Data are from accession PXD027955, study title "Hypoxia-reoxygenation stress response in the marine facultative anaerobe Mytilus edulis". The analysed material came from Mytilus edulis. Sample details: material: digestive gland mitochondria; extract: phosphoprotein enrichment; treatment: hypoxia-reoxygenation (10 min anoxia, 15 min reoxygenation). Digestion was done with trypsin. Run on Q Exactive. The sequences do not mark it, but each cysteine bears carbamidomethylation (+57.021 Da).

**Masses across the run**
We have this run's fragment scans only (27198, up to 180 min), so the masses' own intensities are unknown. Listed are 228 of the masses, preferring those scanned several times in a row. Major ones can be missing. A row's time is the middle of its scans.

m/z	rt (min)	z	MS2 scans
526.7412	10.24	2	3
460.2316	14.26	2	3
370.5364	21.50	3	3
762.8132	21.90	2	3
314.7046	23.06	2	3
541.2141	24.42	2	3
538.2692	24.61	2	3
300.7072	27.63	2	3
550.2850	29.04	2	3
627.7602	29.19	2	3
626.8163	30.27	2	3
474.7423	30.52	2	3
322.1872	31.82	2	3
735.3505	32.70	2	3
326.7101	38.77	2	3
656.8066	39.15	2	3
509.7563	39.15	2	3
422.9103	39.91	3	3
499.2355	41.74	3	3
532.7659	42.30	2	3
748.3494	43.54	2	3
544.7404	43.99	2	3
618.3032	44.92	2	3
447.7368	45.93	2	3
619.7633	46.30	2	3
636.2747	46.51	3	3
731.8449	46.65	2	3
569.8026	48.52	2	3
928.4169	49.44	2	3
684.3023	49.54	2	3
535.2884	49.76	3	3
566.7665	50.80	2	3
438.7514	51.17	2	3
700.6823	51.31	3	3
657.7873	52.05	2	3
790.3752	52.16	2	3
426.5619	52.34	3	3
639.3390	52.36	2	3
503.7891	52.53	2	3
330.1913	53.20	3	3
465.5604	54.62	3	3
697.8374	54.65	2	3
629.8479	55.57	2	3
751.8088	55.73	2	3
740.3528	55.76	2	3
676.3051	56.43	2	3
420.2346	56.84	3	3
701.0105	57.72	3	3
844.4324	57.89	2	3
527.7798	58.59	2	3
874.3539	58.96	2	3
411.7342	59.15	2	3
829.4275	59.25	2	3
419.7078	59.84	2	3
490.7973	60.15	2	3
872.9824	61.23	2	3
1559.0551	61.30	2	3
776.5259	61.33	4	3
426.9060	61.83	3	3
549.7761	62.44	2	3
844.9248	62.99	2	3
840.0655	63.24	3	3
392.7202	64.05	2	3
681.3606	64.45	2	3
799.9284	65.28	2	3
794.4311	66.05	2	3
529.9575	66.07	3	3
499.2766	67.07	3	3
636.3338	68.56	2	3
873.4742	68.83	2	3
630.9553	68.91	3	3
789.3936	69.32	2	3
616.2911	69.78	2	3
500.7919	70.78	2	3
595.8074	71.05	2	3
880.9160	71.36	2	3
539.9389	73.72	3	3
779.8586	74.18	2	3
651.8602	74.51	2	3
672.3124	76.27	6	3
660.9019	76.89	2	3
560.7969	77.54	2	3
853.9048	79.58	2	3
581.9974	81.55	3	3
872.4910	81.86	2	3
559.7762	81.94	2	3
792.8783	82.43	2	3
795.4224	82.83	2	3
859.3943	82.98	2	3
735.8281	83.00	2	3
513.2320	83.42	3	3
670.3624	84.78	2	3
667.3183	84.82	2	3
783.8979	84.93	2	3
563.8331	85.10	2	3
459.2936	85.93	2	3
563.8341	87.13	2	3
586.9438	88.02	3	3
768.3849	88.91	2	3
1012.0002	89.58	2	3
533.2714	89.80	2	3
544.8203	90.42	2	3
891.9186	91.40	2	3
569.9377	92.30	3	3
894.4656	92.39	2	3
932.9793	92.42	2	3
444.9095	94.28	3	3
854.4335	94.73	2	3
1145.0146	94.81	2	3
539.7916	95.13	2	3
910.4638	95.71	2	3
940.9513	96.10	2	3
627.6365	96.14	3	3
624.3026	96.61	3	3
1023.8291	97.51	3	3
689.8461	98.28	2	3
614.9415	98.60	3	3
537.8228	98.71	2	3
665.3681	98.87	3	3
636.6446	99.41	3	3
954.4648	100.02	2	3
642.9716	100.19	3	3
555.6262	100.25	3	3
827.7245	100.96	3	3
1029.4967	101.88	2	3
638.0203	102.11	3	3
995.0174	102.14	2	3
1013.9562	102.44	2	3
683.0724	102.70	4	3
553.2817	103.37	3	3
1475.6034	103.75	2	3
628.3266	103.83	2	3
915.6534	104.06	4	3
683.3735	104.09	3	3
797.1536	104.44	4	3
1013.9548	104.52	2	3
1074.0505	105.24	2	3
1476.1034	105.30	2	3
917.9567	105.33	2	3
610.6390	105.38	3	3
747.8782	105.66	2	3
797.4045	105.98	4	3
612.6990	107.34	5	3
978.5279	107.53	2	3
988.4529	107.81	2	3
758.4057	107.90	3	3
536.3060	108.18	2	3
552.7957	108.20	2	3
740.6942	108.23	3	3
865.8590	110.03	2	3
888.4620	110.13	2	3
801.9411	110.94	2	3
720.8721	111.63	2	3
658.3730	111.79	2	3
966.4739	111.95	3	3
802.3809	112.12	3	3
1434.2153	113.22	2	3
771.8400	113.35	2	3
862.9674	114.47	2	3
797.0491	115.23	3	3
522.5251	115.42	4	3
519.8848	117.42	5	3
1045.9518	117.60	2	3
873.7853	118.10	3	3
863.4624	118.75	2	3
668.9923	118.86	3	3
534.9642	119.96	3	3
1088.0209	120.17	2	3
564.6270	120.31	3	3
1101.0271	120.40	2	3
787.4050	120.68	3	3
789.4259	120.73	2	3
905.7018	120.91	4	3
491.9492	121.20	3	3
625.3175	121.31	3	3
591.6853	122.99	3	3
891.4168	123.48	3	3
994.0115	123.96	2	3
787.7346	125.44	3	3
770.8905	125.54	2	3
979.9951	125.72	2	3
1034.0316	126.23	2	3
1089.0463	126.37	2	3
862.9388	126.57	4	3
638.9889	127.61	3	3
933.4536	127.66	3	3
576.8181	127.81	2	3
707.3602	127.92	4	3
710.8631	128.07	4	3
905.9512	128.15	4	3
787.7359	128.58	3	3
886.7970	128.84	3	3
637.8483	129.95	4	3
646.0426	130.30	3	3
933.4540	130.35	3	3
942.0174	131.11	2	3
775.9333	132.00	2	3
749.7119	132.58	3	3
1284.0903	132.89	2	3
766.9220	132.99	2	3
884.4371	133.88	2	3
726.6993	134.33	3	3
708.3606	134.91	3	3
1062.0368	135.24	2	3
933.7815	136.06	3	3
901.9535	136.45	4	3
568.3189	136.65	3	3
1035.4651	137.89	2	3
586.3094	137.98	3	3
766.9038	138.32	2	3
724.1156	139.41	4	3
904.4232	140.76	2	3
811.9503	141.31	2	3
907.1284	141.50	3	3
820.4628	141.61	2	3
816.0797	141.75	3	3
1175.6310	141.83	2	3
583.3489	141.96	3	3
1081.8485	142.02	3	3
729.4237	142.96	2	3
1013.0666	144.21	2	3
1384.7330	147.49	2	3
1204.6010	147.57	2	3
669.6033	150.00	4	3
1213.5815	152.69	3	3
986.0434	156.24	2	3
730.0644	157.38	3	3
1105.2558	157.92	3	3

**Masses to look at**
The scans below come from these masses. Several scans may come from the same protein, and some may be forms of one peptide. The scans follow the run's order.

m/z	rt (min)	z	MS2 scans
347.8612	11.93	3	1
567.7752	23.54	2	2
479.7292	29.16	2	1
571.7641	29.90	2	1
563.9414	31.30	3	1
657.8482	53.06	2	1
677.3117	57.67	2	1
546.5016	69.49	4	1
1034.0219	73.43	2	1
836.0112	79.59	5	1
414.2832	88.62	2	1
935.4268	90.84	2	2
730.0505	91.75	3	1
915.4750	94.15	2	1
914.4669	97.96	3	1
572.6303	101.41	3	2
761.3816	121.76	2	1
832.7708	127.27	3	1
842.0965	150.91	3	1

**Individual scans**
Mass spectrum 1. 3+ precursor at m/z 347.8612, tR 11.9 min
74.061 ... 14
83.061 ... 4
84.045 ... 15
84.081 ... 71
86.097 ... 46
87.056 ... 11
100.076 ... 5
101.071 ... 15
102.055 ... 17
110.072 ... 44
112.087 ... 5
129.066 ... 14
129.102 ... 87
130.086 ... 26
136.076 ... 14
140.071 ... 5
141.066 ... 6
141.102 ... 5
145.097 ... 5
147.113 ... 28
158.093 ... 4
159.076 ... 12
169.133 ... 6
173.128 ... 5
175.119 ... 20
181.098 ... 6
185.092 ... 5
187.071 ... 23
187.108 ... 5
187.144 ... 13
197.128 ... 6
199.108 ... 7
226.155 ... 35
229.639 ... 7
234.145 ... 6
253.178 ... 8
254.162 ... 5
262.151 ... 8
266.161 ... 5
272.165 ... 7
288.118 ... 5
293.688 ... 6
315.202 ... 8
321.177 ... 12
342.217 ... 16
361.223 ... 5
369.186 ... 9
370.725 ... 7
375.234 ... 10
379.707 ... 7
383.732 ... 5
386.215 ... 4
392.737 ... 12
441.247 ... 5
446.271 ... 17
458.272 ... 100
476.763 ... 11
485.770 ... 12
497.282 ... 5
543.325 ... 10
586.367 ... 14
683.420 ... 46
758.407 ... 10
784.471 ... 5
Proposed sequence: AGETPKPVSR - 99%
Ions assigned:
m/z 175.119: y1+
m/z 262.151: y2+
m/z 361.223: y3+
m/z 458.272: y4+
m/z 229.639: y4++
m/z 586.367: y5+
m/z 293.688: y5++
m/z 683.420: y6+
m/z 342.217: y6++
m/z 784.471: y7+
m/z 392.737: y7++
m/z 485.770: y9++
m/z 129.066: b2+
m/z 158.093: y1-NH3+
m/z 441.247: y4-NH3+
m/z 383.732: y7-H2O++
m/z 476.763: y9-H2O++
m/z 101.071: a2+
m/z 288.118: int GET
m/z 74.061: Imm-T
m/z 84.045: Imm-E-H2O
m/z 84.081: Imm-K-NH3
m/z 102.055: Imm-E
m/z 112.087: Imm-R-NH3
Probable second peptide in the scan: RPDKPASLR, 3+, precursor 347.20. Ions: b2+ 254.162, b3+ 369.186, y3+ 375.234, y4+ 446.271, b4+ 497.282, y5+ 543.325

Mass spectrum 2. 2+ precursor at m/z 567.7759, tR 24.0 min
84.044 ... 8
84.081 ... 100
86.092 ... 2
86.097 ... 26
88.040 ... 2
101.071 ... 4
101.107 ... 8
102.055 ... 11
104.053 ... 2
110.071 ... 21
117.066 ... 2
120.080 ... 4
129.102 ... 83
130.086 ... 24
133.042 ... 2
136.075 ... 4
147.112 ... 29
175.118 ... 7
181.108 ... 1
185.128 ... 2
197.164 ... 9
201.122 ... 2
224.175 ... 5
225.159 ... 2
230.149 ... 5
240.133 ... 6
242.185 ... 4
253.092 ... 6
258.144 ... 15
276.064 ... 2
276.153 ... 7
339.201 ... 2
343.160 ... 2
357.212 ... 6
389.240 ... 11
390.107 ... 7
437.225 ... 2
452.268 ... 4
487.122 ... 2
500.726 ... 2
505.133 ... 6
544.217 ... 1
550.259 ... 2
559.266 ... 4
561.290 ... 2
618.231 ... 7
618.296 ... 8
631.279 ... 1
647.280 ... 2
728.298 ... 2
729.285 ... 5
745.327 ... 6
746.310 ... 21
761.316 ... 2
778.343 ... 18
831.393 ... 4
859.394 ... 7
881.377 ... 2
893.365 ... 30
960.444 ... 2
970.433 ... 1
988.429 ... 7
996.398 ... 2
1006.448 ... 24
Proposed sequence: KLDCGGDLEK - 99%
Ions assigned:
m/z 147.112: y1+
m/z 276.153: y2+
m/z 389.240: y3+
m/z 561.290: y5+
m/z 778.343: y7+
m/z 893.365: y8+
m/z 1006.448: y9+
m/z 242.185: b2+
m/z 357.212: b3+
m/z 631.279: b6+
m/z 746.310: b7+
m/z 859.394: b8+
m/z 988.429: b9+
m/z 129.102: y1-H2O+
m/z 130.086: y1-NH3+
m/z 258.144: y2-H2O+
m/z 761.316: y7-NH3+
m/z 224.175: b2-H2O+
m/z 225.159: b2-NH3+
m/z 339.201: b3-H2O+
m/z 728.298: b7-H2O+
m/z 729.285: b7-NH3+
m/z 970.433: b9-H2O+
m/z 101.107: a1+
m/z 960.444: a9+
m/z 559.266: p-NH3++
m/z 276.064: int DC
m/z 343.160: int GGDL
m/z 390.107: int DCGG
m/z 84.044: Imm-E-H2O
m/z 84.081: Imm-K-NH3
m/z 86.097: Imm-L/I
m/z 88.040: Imm-D
m/z 102.055: Imm-E
m/z 133.042: Imm-C(cam)

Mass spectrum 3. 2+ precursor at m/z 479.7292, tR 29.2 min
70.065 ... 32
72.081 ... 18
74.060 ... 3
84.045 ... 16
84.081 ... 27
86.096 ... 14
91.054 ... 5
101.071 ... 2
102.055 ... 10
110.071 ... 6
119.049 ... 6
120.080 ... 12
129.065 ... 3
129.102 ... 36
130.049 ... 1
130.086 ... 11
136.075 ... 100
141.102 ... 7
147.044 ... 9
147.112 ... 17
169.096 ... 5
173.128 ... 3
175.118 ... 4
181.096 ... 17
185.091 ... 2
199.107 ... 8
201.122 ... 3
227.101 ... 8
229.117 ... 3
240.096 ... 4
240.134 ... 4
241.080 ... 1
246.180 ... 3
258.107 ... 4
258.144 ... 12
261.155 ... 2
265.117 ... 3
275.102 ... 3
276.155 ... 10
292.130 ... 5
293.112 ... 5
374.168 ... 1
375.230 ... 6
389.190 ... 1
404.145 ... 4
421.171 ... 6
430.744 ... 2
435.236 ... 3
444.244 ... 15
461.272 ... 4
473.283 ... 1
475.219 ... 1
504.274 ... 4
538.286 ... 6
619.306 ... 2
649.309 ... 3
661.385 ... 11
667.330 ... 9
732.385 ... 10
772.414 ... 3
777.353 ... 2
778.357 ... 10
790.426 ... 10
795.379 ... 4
Proposed sequence: YQEYVEK - 99%
Ions assigned:
m/z 147.112: y1+
m/z 276.155: y2+
m/z 538.286: y4+
m/z 667.330: y5+
m/z 795.379: y6+
m/z 292.130: b2+
m/z 421.171: b3+
m/z 129.102: y1-H2O+
m/z 130.086: y1-NH3+
m/z 258.144: y2-H2O+
m/z 649.309: y5-H2O+
m/z 778.357: y6-NH3+
m/z 389.190: y6-H2O++
m/z 275.102: b2-NH3+
m/z 404.145: b3-NH3+
m/z 72.081: Imm-V
m/z 84.045: Imm-E-H2O
m/z 84.081: Imm-K-NH3
m/z 101.071: Imm-Q
m/z 102.055: Imm-E
m/z 136.075: Imm-Y

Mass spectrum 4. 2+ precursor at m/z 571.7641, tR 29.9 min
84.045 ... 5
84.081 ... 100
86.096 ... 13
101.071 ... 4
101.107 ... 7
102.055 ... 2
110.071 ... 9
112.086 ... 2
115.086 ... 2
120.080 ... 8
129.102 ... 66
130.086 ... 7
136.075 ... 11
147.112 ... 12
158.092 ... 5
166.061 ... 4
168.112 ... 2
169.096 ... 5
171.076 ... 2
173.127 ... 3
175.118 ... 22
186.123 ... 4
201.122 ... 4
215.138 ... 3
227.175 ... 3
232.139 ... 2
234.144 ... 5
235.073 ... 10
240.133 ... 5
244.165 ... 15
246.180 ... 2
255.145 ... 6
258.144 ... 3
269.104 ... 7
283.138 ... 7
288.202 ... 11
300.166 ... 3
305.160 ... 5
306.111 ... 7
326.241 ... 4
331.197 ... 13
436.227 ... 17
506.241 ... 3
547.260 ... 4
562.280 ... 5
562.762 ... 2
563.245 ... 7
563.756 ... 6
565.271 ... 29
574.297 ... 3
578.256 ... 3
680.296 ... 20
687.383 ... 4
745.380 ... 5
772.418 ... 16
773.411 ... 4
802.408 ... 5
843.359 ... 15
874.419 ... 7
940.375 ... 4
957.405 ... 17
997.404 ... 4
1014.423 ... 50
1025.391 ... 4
Proposed sequence: KGNYDEGFGR - 99%
Ions assigned:
m/z 175.118: y1+
m/z 232.139: y2+
m/z 436.227: y4+
m/z 565.271: y5+
m/z 283.138: y5++
m/z 680.296: y6+
m/z 843.359: y7+
m/z 957.405: y8+
m/z 1014.423: y9+
m/z 186.123: b2+
m/z 300.166: b3+
m/z 578.256: b5+
m/z 158.092: y1-NH3+
m/z 547.260: y5-H2O+
m/z 940.375: y8-NH3+
m/z 997.404: y9-NH3+
m/z 168.112: b2-H2O+
m/z 169.096: b2-NH3+
m/z 101.107: a1+
m/z 562.762: p-H2O++
m/z 563.245: p-NH3++
m/z 84.045: Imm-E-H2O
m/z 84.081: Imm-K-NH3
m/z 102.055: Imm-E
m/z 112.086: Imm-R-NH3
m/z 120.080: Imm-F
m/z 136.075: Imm-Y

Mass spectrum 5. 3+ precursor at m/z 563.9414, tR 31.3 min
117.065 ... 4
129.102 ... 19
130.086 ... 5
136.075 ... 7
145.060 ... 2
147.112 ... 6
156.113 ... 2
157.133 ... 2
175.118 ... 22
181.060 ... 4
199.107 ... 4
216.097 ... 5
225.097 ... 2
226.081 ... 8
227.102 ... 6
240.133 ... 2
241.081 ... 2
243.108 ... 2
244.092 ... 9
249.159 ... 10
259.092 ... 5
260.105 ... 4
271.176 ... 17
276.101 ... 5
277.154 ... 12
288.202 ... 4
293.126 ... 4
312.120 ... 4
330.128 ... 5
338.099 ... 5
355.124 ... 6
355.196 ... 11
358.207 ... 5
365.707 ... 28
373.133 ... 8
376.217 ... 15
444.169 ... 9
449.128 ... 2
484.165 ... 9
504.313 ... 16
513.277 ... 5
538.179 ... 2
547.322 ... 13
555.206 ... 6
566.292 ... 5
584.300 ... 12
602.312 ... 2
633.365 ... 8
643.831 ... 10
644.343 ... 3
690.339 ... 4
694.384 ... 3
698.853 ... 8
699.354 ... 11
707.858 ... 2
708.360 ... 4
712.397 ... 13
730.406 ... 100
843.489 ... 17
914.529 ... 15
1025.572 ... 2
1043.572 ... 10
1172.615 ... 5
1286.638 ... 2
Proposed sequence: SGMQNEEALPEKGTAK - 99%
Ions assigned:
m/z 147.112: y1+
m/z 376.217: y4+
m/z 504.313: y5+
m/z 730.406: y7+
m/z 365.707: y7++
m/z 843.489: y8+
m/z 914.529: y9+
m/z 1043.572: y10+
m/z 1172.615: y11+
m/z 643.831: y12++
m/z 707.858: y13++
m/z 145.060: b2+
m/z 276.101: b3+
m/z 129.102: y1-H2O+
m/z 130.086: y1-NH3+
m/z 358.207: y4-H2O+
m/z 712.397: y7-H2O+
m/z 698.853: y13-H2O++
m/z 699.354: y13-NH3++
m/z 117.065: a2+
m/z 199.107: int PE-CO
m/z 216.097: int NE-CO
m/z 226.081: int NE-H2O
m/z 227.102: int PE
m/z 241.081: int EE-H2O
m/z 243.108: int QN
m/z 244.092: int NE
m/z 259.092: int EE
m/z 260.105: int MQ
m/z 312.120: int EEA-H2O
m/z 330.128: int EEA
m/z 355.124: int NEE-H2O
m/z 355.196: int PEK
m/z 373.133: int NEE
m/z 444.169: int NEEA
m/z 584.300: int PEKGTA

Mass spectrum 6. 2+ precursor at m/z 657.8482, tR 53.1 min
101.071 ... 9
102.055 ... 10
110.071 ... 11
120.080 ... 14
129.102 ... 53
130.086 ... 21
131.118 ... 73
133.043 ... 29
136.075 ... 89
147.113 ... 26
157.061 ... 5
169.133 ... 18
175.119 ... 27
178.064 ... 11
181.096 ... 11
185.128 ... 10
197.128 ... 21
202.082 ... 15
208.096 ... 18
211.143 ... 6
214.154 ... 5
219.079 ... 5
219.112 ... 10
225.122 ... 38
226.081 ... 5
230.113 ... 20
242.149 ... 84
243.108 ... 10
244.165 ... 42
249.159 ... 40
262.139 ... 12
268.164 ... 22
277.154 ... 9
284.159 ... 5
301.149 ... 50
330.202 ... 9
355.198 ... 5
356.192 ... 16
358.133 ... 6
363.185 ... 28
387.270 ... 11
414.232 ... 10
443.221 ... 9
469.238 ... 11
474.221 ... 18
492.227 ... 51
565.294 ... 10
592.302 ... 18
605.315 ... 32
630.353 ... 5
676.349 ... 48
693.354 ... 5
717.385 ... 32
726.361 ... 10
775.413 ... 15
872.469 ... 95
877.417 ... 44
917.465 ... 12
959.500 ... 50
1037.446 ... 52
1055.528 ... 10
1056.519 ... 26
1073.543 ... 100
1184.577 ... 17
Proposed sequence: LQNSPVAIETDK - 99%
Ions assigned:
m/z 147.113: y1+
m/z 262.139: y2+
m/z 363.185: y3+
m/z 492.227: y4+
m/z 605.315: y5+
m/z 676.349: y6+
m/z 775.413: y7+
m/z 872.469: y8+
m/z 959.500: y9+
m/z 1073.543: y10+
m/z 242.149: b2+
m/z 356.192: b3+
m/z 443.221: b4+
m/z 129.102: y1-H2O+
m/z 130.086: y1-NH3+
m/z 474.221: y4-H2O+
m/z 1055.528: y10-H2O+
m/z 1056.519: y10-NH3+
m/z 1184.577: y11-NH3+
m/z 592.302: y11-H2O++
m/z 225.122: b2-NH3+
m/z 693.354: b7-NH3+
m/z 214.154: a2+
m/z 169.133: int PV-CO
m/z 185.128: int AI
m/z 197.128: int PV
m/z 202.082: int NS
m/z 243.108: int QN
m/z 268.164: int PVA
m/z 284.159: int SPV
m/z 355.198: int SPVA
m/z 101.071: Imm-Q
m/z 102.055: Imm-E

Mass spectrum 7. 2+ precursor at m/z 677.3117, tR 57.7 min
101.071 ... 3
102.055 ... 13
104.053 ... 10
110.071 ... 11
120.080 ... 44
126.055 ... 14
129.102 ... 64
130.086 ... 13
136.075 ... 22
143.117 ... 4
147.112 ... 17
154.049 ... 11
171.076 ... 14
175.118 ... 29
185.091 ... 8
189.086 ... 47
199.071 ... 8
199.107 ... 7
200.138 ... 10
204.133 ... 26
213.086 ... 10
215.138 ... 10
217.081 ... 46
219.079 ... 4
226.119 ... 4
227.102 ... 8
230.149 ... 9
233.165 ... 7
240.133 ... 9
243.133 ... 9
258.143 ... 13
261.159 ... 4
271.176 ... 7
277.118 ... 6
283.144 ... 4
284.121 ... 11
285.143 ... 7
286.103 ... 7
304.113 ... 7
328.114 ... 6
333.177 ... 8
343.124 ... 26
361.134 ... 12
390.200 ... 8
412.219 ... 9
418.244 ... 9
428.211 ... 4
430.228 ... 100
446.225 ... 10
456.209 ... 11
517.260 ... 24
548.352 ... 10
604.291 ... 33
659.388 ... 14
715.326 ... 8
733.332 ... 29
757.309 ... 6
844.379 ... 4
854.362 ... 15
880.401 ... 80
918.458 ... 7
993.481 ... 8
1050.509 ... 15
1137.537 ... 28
Proposed sequence: SESGIFESSPEGK - 99%
Ions assigned:
m/z 147.112: y1+
m/z 204.133: y2+
m/z 333.177: y3+
m/z 430.228: y4+
m/z 517.260: y5+
m/z 604.291: y6+
m/z 733.332: y7+
m/z 880.401: y8+
m/z 993.481: y9+
m/z 1050.509: y10+
m/z 1137.537: y11+
m/z 217.081: b2+
m/z 304.113: b3+
m/z 361.134: b4+
m/z 129.102: y1-H2O+
m/z 130.086: y1-NH3+
m/z 412.219: y4-H2O+
m/z 715.326: y7-H2O+
m/z 199.071: b2-H2O+
m/z 286.103: b3-H2O+
m/z 343.124: b4-H2O+
m/z 456.209: b5-H2O+
m/z 189.086: a2+
m/z 185.091: int SP
m/z 199.107: int PE-CO
m/z 227.102: int PE
m/z 233.165: int IF-CO
m/z 240.133: int SGI-H2O
m/z 258.143: int SGI
m/z 261.159: int IF
m/z 277.118: int FE
m/z 284.121: int PEG
m/z 390.200: int IFE
m/z 102.055: Imm-E
m/z 120.080: Imm-F

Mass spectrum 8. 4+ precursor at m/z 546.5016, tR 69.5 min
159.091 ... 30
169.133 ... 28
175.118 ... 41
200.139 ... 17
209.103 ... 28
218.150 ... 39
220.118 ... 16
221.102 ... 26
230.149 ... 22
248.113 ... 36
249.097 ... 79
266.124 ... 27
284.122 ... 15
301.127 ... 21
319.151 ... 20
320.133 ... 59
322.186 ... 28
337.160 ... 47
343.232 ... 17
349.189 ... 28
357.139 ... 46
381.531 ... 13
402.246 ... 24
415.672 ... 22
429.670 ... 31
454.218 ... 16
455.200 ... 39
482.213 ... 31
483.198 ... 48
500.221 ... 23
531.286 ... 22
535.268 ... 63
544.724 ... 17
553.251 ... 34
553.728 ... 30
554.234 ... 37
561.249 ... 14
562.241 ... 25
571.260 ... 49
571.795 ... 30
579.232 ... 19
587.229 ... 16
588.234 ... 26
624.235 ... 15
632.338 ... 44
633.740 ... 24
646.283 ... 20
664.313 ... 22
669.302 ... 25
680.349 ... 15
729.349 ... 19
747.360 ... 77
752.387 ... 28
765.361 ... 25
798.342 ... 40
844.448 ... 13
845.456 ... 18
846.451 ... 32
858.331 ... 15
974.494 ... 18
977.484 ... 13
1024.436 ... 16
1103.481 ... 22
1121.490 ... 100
Proposed sequence: QHAYAFDTKPGSDTEWMAK - 99%
Ions assigned:
m/z 218.150: y2+
m/z 349.189: y3+
m/z 535.268: y4+
m/z 664.313: y5+
m/z 765.361: y6+
m/z 1024.436: y9+
m/z 1121.490: y10+
m/z 561.249: y10++
m/z 266.124: b2+
m/z 337.160: b3+
m/z 500.221: b4+
m/z 571.260: b5+
m/z 200.139: y2-H2O+
m/z 1103.481: y10-H2O+
m/z 248.113: b2-H2O+
m/z 249.097: b2-NH3+
m/z 319.151: b3-H2O+
m/z 320.133: b3-NH3+
m/z 482.213: b4-H2O+
m/z 483.198: b4-NH3+
m/z 553.251: b5-H2O+
m/z 554.234: b5-NH3+
m/z 209.103: int HA
m/z 230.149: int TK
m/z 357.139: int PGSD
m/z 587.229: int PGSDTE
m/z 159.091: Imm-W

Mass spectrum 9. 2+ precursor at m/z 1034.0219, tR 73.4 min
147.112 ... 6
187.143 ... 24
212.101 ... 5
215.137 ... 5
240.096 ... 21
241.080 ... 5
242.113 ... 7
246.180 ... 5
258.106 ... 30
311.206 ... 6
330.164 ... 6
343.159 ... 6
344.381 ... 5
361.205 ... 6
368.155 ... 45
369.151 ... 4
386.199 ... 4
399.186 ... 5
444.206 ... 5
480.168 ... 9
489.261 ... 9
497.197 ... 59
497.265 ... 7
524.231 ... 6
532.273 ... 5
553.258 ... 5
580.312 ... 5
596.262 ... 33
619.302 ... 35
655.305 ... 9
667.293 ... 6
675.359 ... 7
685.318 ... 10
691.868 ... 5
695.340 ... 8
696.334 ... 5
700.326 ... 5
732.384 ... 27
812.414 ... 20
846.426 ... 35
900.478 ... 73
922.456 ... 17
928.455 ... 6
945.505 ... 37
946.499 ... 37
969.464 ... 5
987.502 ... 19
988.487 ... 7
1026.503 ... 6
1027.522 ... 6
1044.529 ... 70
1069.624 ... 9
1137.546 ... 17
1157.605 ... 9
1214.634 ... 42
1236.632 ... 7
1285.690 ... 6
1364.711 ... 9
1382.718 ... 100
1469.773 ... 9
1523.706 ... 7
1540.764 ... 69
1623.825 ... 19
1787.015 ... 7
Proposed sequence: TLDNPGSPAGIGSPAGSVQDVK - 99%
Ions assigned:
m/z 147.112: y1+
m/z 246.180: y2+
m/z 361.205: y3+
m/z 489.261: y4+
m/z 675.359: y6+
m/z 732.384: y7+
m/z 900.478: y9+
m/z 987.502: y10+
m/z 1044.529: y11+
m/z 1157.605: y12+
m/z 1214.634: y13+
m/z 1382.718: y15+
m/z 691.868: y15++
m/z 1623.825: y18+
m/z 812.414: y18++
m/z 215.137: b2+
m/z 330.164: b3+
m/z 444.206: b4+
m/z 685.318: b7+
m/z 1026.503: y11-H2O+
m/z 1364.711: y15-H2O+
m/z 524.231: b5-NH3+
m/z 667.293: b7-H2O+
m/z 187.143: a2+
m/z 212.101: int NP
m/z 242.113: int PGS
m/z 343.159: int LDN

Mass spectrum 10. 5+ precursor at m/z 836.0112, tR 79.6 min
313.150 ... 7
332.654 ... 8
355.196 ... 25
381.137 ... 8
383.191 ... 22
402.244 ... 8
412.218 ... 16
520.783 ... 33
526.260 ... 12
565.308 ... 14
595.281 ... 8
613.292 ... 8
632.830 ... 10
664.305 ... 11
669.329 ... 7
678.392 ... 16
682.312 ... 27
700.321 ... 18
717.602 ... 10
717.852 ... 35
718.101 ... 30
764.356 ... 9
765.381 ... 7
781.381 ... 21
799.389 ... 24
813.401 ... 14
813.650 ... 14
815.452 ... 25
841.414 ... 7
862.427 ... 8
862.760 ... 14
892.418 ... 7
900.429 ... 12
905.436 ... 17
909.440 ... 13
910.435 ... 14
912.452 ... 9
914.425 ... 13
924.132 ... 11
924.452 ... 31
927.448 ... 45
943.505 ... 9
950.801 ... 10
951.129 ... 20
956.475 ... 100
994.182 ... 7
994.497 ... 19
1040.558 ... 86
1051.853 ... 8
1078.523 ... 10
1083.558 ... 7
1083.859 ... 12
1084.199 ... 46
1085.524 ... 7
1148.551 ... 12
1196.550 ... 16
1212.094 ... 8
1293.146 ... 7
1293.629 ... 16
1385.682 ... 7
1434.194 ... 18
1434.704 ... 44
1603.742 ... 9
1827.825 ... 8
Proposed sequence: SPAGVNSSVQPGDLPGQYQEQGRPSVFESHPQHLYGVAR - 90%; alternatively PSAGVNSSVQPGDLPGQYQEQGRPSVFESHPQHLYGVAR - 10%
Ions assigned (best match):
m/z 402.244: y4+
m/z 565.308: y5+
m/z 678.392: y6+
m/z 815.452: y7+
m/z 943.505: y8+
m/z 1040.558: y9+
m/z 520.783: y9++
m/z 632.830: y11++
m/z 912.452: y16++
m/z 765.381: y20+++
m/z 1293.146: y22++
m/z 862.427: y22+++
m/z 1385.682: y24++
m/z 1434.194: y25++
m/z 956.475: y25+++
m/z 1083.859: y29+++
m/z 313.150: b4+
m/z 412.218: b5+
m/z 526.260: b6+
m/z 613.292: b7+
m/z 700.321: b8+
m/z 799.389: b9+
m/z 927.448: b10+
m/z 1196.550: b13+
m/z 1078.523: b31+++
m/z 595.281: b7-H2O+
m/z 682.312: b8-H2O+
m/z 781.381: b9-H2O+
m/z 909.440: b10-H2O+
m/z 910.435: b10-NH3+
m/z 383.191: int PGDL
m/z 862.760: y22+++ isotope
m/z 1434.704: y25++ isotope

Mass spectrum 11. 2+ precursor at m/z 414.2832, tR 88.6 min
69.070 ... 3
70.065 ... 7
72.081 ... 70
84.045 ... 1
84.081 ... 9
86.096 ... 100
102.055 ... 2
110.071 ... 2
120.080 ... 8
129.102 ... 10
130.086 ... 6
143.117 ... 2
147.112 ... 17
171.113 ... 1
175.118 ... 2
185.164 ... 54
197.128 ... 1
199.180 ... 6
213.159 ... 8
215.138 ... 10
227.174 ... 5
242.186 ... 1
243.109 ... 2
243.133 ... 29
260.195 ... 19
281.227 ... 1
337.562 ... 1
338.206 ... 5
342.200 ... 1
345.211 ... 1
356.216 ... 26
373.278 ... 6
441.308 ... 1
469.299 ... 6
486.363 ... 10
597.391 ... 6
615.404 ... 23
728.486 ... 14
Proposed sequence: VIELLLK - 90%
Ions assigned:
m/z 147.112: y1+
m/z 260.195: y2+
m/z 373.278: y3+
m/z 486.363: y4+
m/z 615.404: y5+
m/z 728.486: y6+
m/z 213.159: b2+
m/z 342.200: b3+
m/z 129.102: y1-H2O+
m/z 130.086: y1-NH3+
m/z 242.186: y2-H2O+
m/z 597.391: y5-H2O+
m/z 185.164: a2+
m/z 199.180: int LL-CO
m/z 215.138: int IE-CO
m/z 227.174: int LL
m/z 243.133: int IE
m/z 338.206: int IEL-H2O
m/z 356.216: int IEL
m/z 469.299: int IELL
m/z 72.081: Imm-V
m/z 84.045: Imm-E-H2O
m/z 84.081: Imm-K-NH3
m/z 86.096: Imm-L/I
m/z 102.055: Imm-E

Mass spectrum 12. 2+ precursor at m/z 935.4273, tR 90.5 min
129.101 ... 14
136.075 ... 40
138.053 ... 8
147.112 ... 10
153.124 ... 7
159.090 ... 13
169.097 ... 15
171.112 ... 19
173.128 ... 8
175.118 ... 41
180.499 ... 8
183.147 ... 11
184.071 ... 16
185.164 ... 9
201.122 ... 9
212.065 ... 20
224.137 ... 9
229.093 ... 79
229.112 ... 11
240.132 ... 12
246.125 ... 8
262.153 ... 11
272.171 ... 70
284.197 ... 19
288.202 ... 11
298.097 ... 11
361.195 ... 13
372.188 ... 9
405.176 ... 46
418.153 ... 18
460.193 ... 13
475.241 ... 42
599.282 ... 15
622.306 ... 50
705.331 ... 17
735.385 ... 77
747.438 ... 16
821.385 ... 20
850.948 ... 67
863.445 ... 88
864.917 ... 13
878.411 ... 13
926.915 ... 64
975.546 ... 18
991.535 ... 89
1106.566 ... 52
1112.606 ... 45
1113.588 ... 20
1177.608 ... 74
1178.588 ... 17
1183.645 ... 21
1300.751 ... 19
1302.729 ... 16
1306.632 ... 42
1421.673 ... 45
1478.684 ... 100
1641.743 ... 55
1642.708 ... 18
Proposed sequence: NNYGDEADKQLFNWR - 99%
Ions assigned:
m/z 175.118: y1+
m/z 361.195: y2+
m/z 475.241: y3+
m/z 622.306: y4+
m/z 735.385: y5+
m/z 863.445: y6+
m/z 991.535: y7+
m/z 1106.566: y8+
m/z 1177.608: y9+
m/z 1306.632: y10+
m/z 1421.673: y11+
m/z 1478.684: y12+
m/z 1641.743: y13+
m/z 821.385: y13++
m/z 878.411: y14++
m/z 229.093: b2+
m/z 212.065: b2-NH3+
m/z 926.915: p-NH3++
m/z 372.188: int DKQ
m/z 136.075: Imm-Y
m/z 159.090: Imm-W

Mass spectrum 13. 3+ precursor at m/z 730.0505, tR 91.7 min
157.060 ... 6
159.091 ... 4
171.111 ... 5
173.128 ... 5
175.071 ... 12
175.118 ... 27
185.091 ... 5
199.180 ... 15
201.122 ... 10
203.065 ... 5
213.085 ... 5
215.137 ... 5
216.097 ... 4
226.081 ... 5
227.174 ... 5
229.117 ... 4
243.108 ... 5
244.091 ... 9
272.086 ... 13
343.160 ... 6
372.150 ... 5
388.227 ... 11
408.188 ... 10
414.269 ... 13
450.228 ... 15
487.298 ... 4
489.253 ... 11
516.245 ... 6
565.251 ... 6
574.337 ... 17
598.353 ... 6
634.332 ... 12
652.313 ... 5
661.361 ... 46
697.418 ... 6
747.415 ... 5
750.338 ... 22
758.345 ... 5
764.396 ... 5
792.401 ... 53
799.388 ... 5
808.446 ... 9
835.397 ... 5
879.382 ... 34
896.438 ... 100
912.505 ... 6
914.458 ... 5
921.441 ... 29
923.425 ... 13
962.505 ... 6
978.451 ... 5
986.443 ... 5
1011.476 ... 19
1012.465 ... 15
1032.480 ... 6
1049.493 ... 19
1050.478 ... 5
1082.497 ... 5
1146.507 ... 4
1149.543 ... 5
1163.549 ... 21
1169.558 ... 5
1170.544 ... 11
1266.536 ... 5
Proposed sequence: LLKNEVQSLNQEMSSVVNR - 99%
Ions assigned:
m/z 175.118: y1+
m/z 388.227: y3+
m/z 487.298: y4+
m/z 574.337: y5+
m/z 661.361: y6+
m/z 792.401: y7+
m/z 921.441: y8+
m/z 1049.493: y9+
m/z 1163.549: y10+
m/z 227.174: b2+
m/z 598.353: b5+
m/z 697.418: b6+
m/z 912.505: b8+
m/z 764.396: b13++
m/z 1032.480: y9-NH3+
m/z 516.245: y9-H2O++
m/z 1146.507: y10-NH3+
m/z 808.446: b7-NH3+
m/z 799.388: b14-NH3++
m/z 199.180: a2+
m/z 343.160: int NEV
m/z 372.150: int NQE

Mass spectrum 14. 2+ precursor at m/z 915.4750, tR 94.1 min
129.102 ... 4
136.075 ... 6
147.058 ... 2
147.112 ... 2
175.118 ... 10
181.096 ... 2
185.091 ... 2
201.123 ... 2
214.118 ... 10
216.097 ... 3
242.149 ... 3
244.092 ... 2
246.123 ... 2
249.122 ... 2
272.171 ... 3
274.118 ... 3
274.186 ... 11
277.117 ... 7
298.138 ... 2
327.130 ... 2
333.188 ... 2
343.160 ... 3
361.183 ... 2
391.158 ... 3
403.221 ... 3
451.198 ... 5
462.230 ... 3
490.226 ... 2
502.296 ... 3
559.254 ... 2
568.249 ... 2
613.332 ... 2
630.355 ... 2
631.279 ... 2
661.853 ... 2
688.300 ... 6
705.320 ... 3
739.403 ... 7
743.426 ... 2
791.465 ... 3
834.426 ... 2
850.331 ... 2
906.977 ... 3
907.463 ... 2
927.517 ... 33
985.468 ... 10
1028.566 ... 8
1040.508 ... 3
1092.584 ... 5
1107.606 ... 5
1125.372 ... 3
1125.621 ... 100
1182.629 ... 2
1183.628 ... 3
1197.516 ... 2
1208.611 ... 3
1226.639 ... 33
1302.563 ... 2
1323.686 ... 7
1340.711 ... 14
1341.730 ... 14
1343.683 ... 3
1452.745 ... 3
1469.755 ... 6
Proposed sequence: GGVFENTPTPSLQVEVR - 99%
Ions assigned:
m/z 175.118: y1+
m/z 274.186: y2+
m/z 502.296: y4+
m/z 630.355: y5+
m/z 927.517: y8+
m/z 1028.566: y9+
m/z 1125.621: y10+
m/z 1340.711: y12+
m/z 1469.755: y13+
m/z 214.118: b3+
m/z 361.183: b4+
m/z 490.226: b5+
m/z 705.320: b7+
m/z 613.332: y5-NH3+
m/z 1107.606: y10-H2O+
m/z 1323.686: y12-NH3+
m/z 661.853: y12-H2O++
m/z 333.188: a4+
m/z 462.230: a5+
m/z 185.091: int PS
m/z 201.123: int SL
m/z 216.097: int NT
m/z 242.149: int LQ
m/z 244.092: int EN
m/z 249.122: int FE-CO
m/z 277.117: int FE
m/z 391.158: int FEN

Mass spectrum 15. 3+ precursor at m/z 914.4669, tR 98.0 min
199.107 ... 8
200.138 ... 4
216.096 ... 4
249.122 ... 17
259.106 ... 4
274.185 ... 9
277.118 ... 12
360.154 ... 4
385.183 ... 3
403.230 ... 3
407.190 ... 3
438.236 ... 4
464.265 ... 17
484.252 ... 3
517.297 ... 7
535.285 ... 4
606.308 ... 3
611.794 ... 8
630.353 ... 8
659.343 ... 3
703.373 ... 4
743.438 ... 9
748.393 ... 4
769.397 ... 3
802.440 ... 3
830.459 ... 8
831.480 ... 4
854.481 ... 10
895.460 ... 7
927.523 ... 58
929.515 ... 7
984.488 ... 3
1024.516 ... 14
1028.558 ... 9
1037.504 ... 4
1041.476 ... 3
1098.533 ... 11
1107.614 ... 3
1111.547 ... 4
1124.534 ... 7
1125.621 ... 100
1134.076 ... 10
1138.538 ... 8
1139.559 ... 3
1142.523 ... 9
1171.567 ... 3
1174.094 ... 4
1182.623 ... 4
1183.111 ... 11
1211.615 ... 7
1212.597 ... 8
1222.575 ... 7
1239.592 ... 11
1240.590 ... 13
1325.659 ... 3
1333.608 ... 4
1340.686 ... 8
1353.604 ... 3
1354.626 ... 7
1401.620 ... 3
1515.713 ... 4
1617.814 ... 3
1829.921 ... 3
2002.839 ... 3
Against scan 14, the neutral mass is about 911.44 Da heavier. Shared peaks include that scan's y2+, y5+, y8+, y9+ and y10+.
Proposed sequence: EFTPPPDKGGVFENTPTPSLQVEVR - 99%
Ions assigned:
m/z 274.185: y2+
m/z 403.230: y3+
m/z 630.353: y5+
m/z 743.438: y6+
m/z 830.459: y7+
m/z 927.523: y8+
m/z 464.265: y8++
m/z 1028.558: y9+
m/z 1125.621: y10+
m/z 1829.921: y17+
m/z 1134.076: y21++
m/z 1182.623: y22++
m/z 277.118: b2+
m/z 1515.713: b14+
m/z 1107.614: y10-H2O+
m/z 1174.094: y22-NH3++
m/z 259.106: b2-H2O+
m/z 360.154: b3-H2O+
m/z 1111.547: b21-H2O++
m/z 249.122: a2+
m/z 199.107: int TP
m/z 216.096: int NT
m/z 407.190: int PPPD
m/z 438.236: int PPDK
m/z 535.285: int PPPDK

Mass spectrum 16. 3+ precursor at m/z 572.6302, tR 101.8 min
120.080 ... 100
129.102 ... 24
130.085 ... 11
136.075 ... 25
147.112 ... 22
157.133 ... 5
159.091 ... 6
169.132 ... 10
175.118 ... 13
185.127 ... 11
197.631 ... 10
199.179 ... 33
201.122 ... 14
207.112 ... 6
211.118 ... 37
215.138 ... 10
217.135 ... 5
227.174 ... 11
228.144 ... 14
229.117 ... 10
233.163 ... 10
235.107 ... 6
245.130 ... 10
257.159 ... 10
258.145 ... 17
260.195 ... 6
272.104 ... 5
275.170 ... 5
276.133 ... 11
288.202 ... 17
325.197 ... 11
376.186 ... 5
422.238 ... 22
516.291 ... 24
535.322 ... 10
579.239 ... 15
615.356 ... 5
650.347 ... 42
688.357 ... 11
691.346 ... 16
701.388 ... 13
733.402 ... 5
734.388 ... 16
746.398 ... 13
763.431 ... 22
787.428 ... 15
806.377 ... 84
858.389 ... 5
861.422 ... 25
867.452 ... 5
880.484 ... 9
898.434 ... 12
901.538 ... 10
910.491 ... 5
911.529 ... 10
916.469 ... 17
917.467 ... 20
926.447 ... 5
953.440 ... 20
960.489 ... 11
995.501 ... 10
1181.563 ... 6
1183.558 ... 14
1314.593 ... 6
Proposed sequence: ARPPPGDDFIDIFQK - 99%
Ions assigned:
m/z 147.112: y1+
m/z 275.170: y2+
m/z 422.238: y3+
m/z 535.322: y4+
m/z 650.347: y5+
m/z 763.431: y6+
m/z 910.491: y7+
m/z 228.144: b2+
m/z 325.197: b3+
m/z 691.346: b7+
m/z 806.377: b8+
m/z 953.440: b9+
m/z 1181.563: b11+
m/z 129.102: y1-H2O+
m/z 130.085: y1-NH3+
m/z 257.159: y2-H2O+
m/z 258.145: y2-NH3+
m/z 746.398: y6-NH3+
m/z 211.118: b2-NH3+
m/z 201.122: int ID-CO
m/z 229.117: int ID
m/z 276.133: int FQ
m/z 376.186: int DFI
m/z 579.239: int PPPGDD
m/z 120.080: Imm-F

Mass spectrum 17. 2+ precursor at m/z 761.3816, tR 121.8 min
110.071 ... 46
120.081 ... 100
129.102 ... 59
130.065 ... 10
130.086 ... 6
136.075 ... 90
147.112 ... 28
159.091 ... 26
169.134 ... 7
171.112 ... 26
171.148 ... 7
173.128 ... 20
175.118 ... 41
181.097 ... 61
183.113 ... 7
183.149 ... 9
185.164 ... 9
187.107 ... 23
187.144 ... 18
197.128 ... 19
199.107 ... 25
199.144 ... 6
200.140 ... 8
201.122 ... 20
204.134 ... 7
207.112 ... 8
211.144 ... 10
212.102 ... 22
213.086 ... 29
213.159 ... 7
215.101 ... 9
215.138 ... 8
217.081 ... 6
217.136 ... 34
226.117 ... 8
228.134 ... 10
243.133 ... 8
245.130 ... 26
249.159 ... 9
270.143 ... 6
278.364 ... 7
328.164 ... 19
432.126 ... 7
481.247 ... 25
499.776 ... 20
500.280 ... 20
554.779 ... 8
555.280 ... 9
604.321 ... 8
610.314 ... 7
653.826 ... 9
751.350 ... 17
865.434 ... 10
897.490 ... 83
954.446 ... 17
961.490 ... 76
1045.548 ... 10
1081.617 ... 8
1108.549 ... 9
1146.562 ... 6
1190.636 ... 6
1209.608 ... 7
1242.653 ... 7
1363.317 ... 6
Proposed sequence: DVPTFPLM[+15.9949]GSVWR with an M+1 precursor - 99%
Ions assigned:
m/z 175.118: y1+
m/z 604.321: y5+
m/z 751.350: y6+
m/z 961.490: y8+
m/z 481.247: y8++
m/z 1108.549: y9+
m/z 554.779: y9++
m/z 1209.608: y10+
m/z 653.826: y11++
m/z 215.101: b2+
m/z 897.490: y8-CH4SO+
m/z 1242.653: y11-CH4SO+
m/z 187.107: a2+
m/z 120.081: Imm-F
m/z 159.091: Imm-W
m/z 555.280: y9++ isotope

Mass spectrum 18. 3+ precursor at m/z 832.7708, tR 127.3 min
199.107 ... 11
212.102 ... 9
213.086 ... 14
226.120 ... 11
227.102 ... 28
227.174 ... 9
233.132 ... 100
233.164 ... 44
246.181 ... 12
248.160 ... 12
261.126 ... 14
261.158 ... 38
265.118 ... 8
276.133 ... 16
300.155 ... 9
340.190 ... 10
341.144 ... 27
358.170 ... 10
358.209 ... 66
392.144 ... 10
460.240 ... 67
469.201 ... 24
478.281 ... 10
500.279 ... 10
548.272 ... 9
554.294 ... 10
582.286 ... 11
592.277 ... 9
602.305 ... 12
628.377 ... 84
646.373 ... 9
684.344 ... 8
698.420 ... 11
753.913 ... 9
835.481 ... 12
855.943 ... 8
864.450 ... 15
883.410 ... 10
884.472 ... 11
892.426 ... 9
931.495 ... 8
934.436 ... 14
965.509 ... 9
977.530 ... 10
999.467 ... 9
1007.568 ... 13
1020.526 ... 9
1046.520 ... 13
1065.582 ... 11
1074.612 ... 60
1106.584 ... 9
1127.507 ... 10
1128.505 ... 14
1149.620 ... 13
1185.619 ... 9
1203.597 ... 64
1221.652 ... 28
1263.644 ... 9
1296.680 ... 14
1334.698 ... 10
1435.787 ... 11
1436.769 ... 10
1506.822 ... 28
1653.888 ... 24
Proposed sequence: M[+15.9949]LPENQLFATLDVTAHGGLLPNK with an M+1 precursor - 85%
Ions assigned:
m/z 261.158: y2+
m/z 358.209: y3+
m/z 698.420: y7+
m/z 835.481: y8+
m/z 1007.568: y10+
m/z 1221.652: y12+
m/z 1435.787: y14+
m/z 1506.822: y15+
m/z 753.913: y15++
m/z 1653.888: y16+
m/z 261.126: b2+
m/z 233.132: a2+
m/z 341.144: int PEN
m/z 469.201: int PENQ
m/z 582.286: int PENQL

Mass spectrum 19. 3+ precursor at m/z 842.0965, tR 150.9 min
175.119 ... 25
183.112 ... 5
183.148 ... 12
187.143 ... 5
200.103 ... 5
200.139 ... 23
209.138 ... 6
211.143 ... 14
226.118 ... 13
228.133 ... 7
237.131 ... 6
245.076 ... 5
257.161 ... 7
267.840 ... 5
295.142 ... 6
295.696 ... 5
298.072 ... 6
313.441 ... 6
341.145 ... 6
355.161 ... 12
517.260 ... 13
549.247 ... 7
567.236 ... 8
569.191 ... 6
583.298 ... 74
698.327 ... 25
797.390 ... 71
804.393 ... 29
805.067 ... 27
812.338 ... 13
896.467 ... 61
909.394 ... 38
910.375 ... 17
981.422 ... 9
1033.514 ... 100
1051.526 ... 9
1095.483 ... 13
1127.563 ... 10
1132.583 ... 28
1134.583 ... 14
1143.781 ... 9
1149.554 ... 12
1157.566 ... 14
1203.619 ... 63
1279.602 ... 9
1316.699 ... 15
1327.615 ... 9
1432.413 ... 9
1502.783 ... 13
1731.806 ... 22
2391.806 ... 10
Proposed sequence: LPPQEDLNDWIAVHVVDFFNR - 90%
Ions assigned:
m/z 175.119: y1+
m/z 583.298: y4+
m/z 698.327: y5+
m/z 797.390: y6+
m/z 896.467: y7+
m/z 1033.514: y8+
m/z 517.260: y8++
m/z 1132.583: y9+
m/z 1203.619: y10+
m/z 1316.699: y11+
m/z 1502.783: y12+
m/z 1157.566: y19++
m/z 804.393: y20+++
m/z 211.143: b2+
m/z 183.148: a2+
m/z 200.139: int LN-CO
m/z 209.138: int VH-CO
m/z 226.118: int PQ
m/z 228.133: int LN
m/z 237.131: int VH
m/z 245.076: int ED
m/z 295.142: int FF
m/z 355.161: int PQE
m/z 567.236: int PPQED

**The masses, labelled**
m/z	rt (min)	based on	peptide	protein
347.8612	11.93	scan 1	AGETPKPVSR	LIM zinc-binding domain-containing protein (A0A8S3VFX6)
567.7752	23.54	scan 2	KLDCGGDLEK	Uncharacterized protein (A0A8S3TVX0)
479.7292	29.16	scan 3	YQEYVEK	EPS8 (A0A8S3PSI6)
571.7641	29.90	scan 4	KGNYDEGFGR	LIM zinc-binding domain-containing protein (A0A8S3VFX6)
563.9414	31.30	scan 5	SGMQNEEALPEKGTAK	LIM zinc-binding domain-containing protein (A0A8S3VFX6)
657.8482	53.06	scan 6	LQNSPVAIETDK	Uncharacterized protein (A0A8S3TVX0)
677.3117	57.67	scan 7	SESGIFESSPEGK	LIM zinc-binding domain-containing protein (A0A8S3VFX6)
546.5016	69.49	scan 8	QHAYAFDTKPGSDTEWMAK	Uncharacterized protein (A0A8S3TVX0)
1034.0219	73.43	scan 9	TLDNPGSPAGIGSPAGSVQDVK	ANKRD28 (A0A8S3V2N4)
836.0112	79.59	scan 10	SPAGVNSSVQPGDLPGQYQEQGRPSVFESHPQHLYGVAR	LIM zinc-binding domain-containing protein (A0A8S3VFX6)
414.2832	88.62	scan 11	VIELLLK	ANKRD28 (A0A8S3V2N4)
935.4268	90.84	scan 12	NNYGDEADKQLFNWR	Uncharacterized protein (A0A8S3TVX0)
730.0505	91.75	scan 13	LLKNEVQSLNQEMSSVVNR	Golgin subfamily A member 5 (A0A8S3Q686)
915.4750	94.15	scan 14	GGVFENTPTPSLQVEVR	LIM zinc-binding domain-containing protein (A0A8S3VFX6)
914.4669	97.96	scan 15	EFTPPPDKGGVFENTPTPSLQVEVR	LIM zinc-binding domain-containing protein (A0A8S3VFX6)
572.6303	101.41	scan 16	ARPPPGDDFIDIFQK	EPS8 (A0A8S3PSI6)
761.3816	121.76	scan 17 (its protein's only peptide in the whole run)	DVPTFPLM[+15.9949]GSVWR with an M+1 precursor	Choline transporter-like protein (A0A8S3R238) (rests on one peptide)
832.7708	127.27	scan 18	M[+15.9949]LPENQLFATLDVTAHGGLLPNK with an M+1 precursor	GTP-binding protein 6 (A0A8S3S661)
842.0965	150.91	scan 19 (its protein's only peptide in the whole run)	LPPQEDLNDWIAVHVVDFFNR	MOB kinase activator 3B (A0A8S3TBP0) (rests on one peptide)

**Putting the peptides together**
- Scans 1, 4, 5, 7, 10, 14 and 15: 7 peptides of LIM zinc-binding domain-containing protein (MEDL_68102, A0A8S3VFX6). These scans cover residues 254-269, 319-331, 450-474, 548-586, 619-628 and 725-734 of its 750 residues.
- Scans 2, 6, 8 and 12: 4 peptides of Uncharacterized protein (MEDL_50208, A0A8S3TVX0). These scans cover residues 18-27, 39-50, 219-237 and 295-309 of its 342 residues.
- Scans 3 and 16: 2 peptides of EPS8 (MEDL_2286, A0A8S3PSI6). These scans cover residues 3-17 and 257-263 of its 273 residues.
- Scans 9 and 11: 2 peptides of ANKRD28 (MEDL_63592, A0A8S3V2N4). These scans cover residues 478-484 and 891-912 of its 926 residues.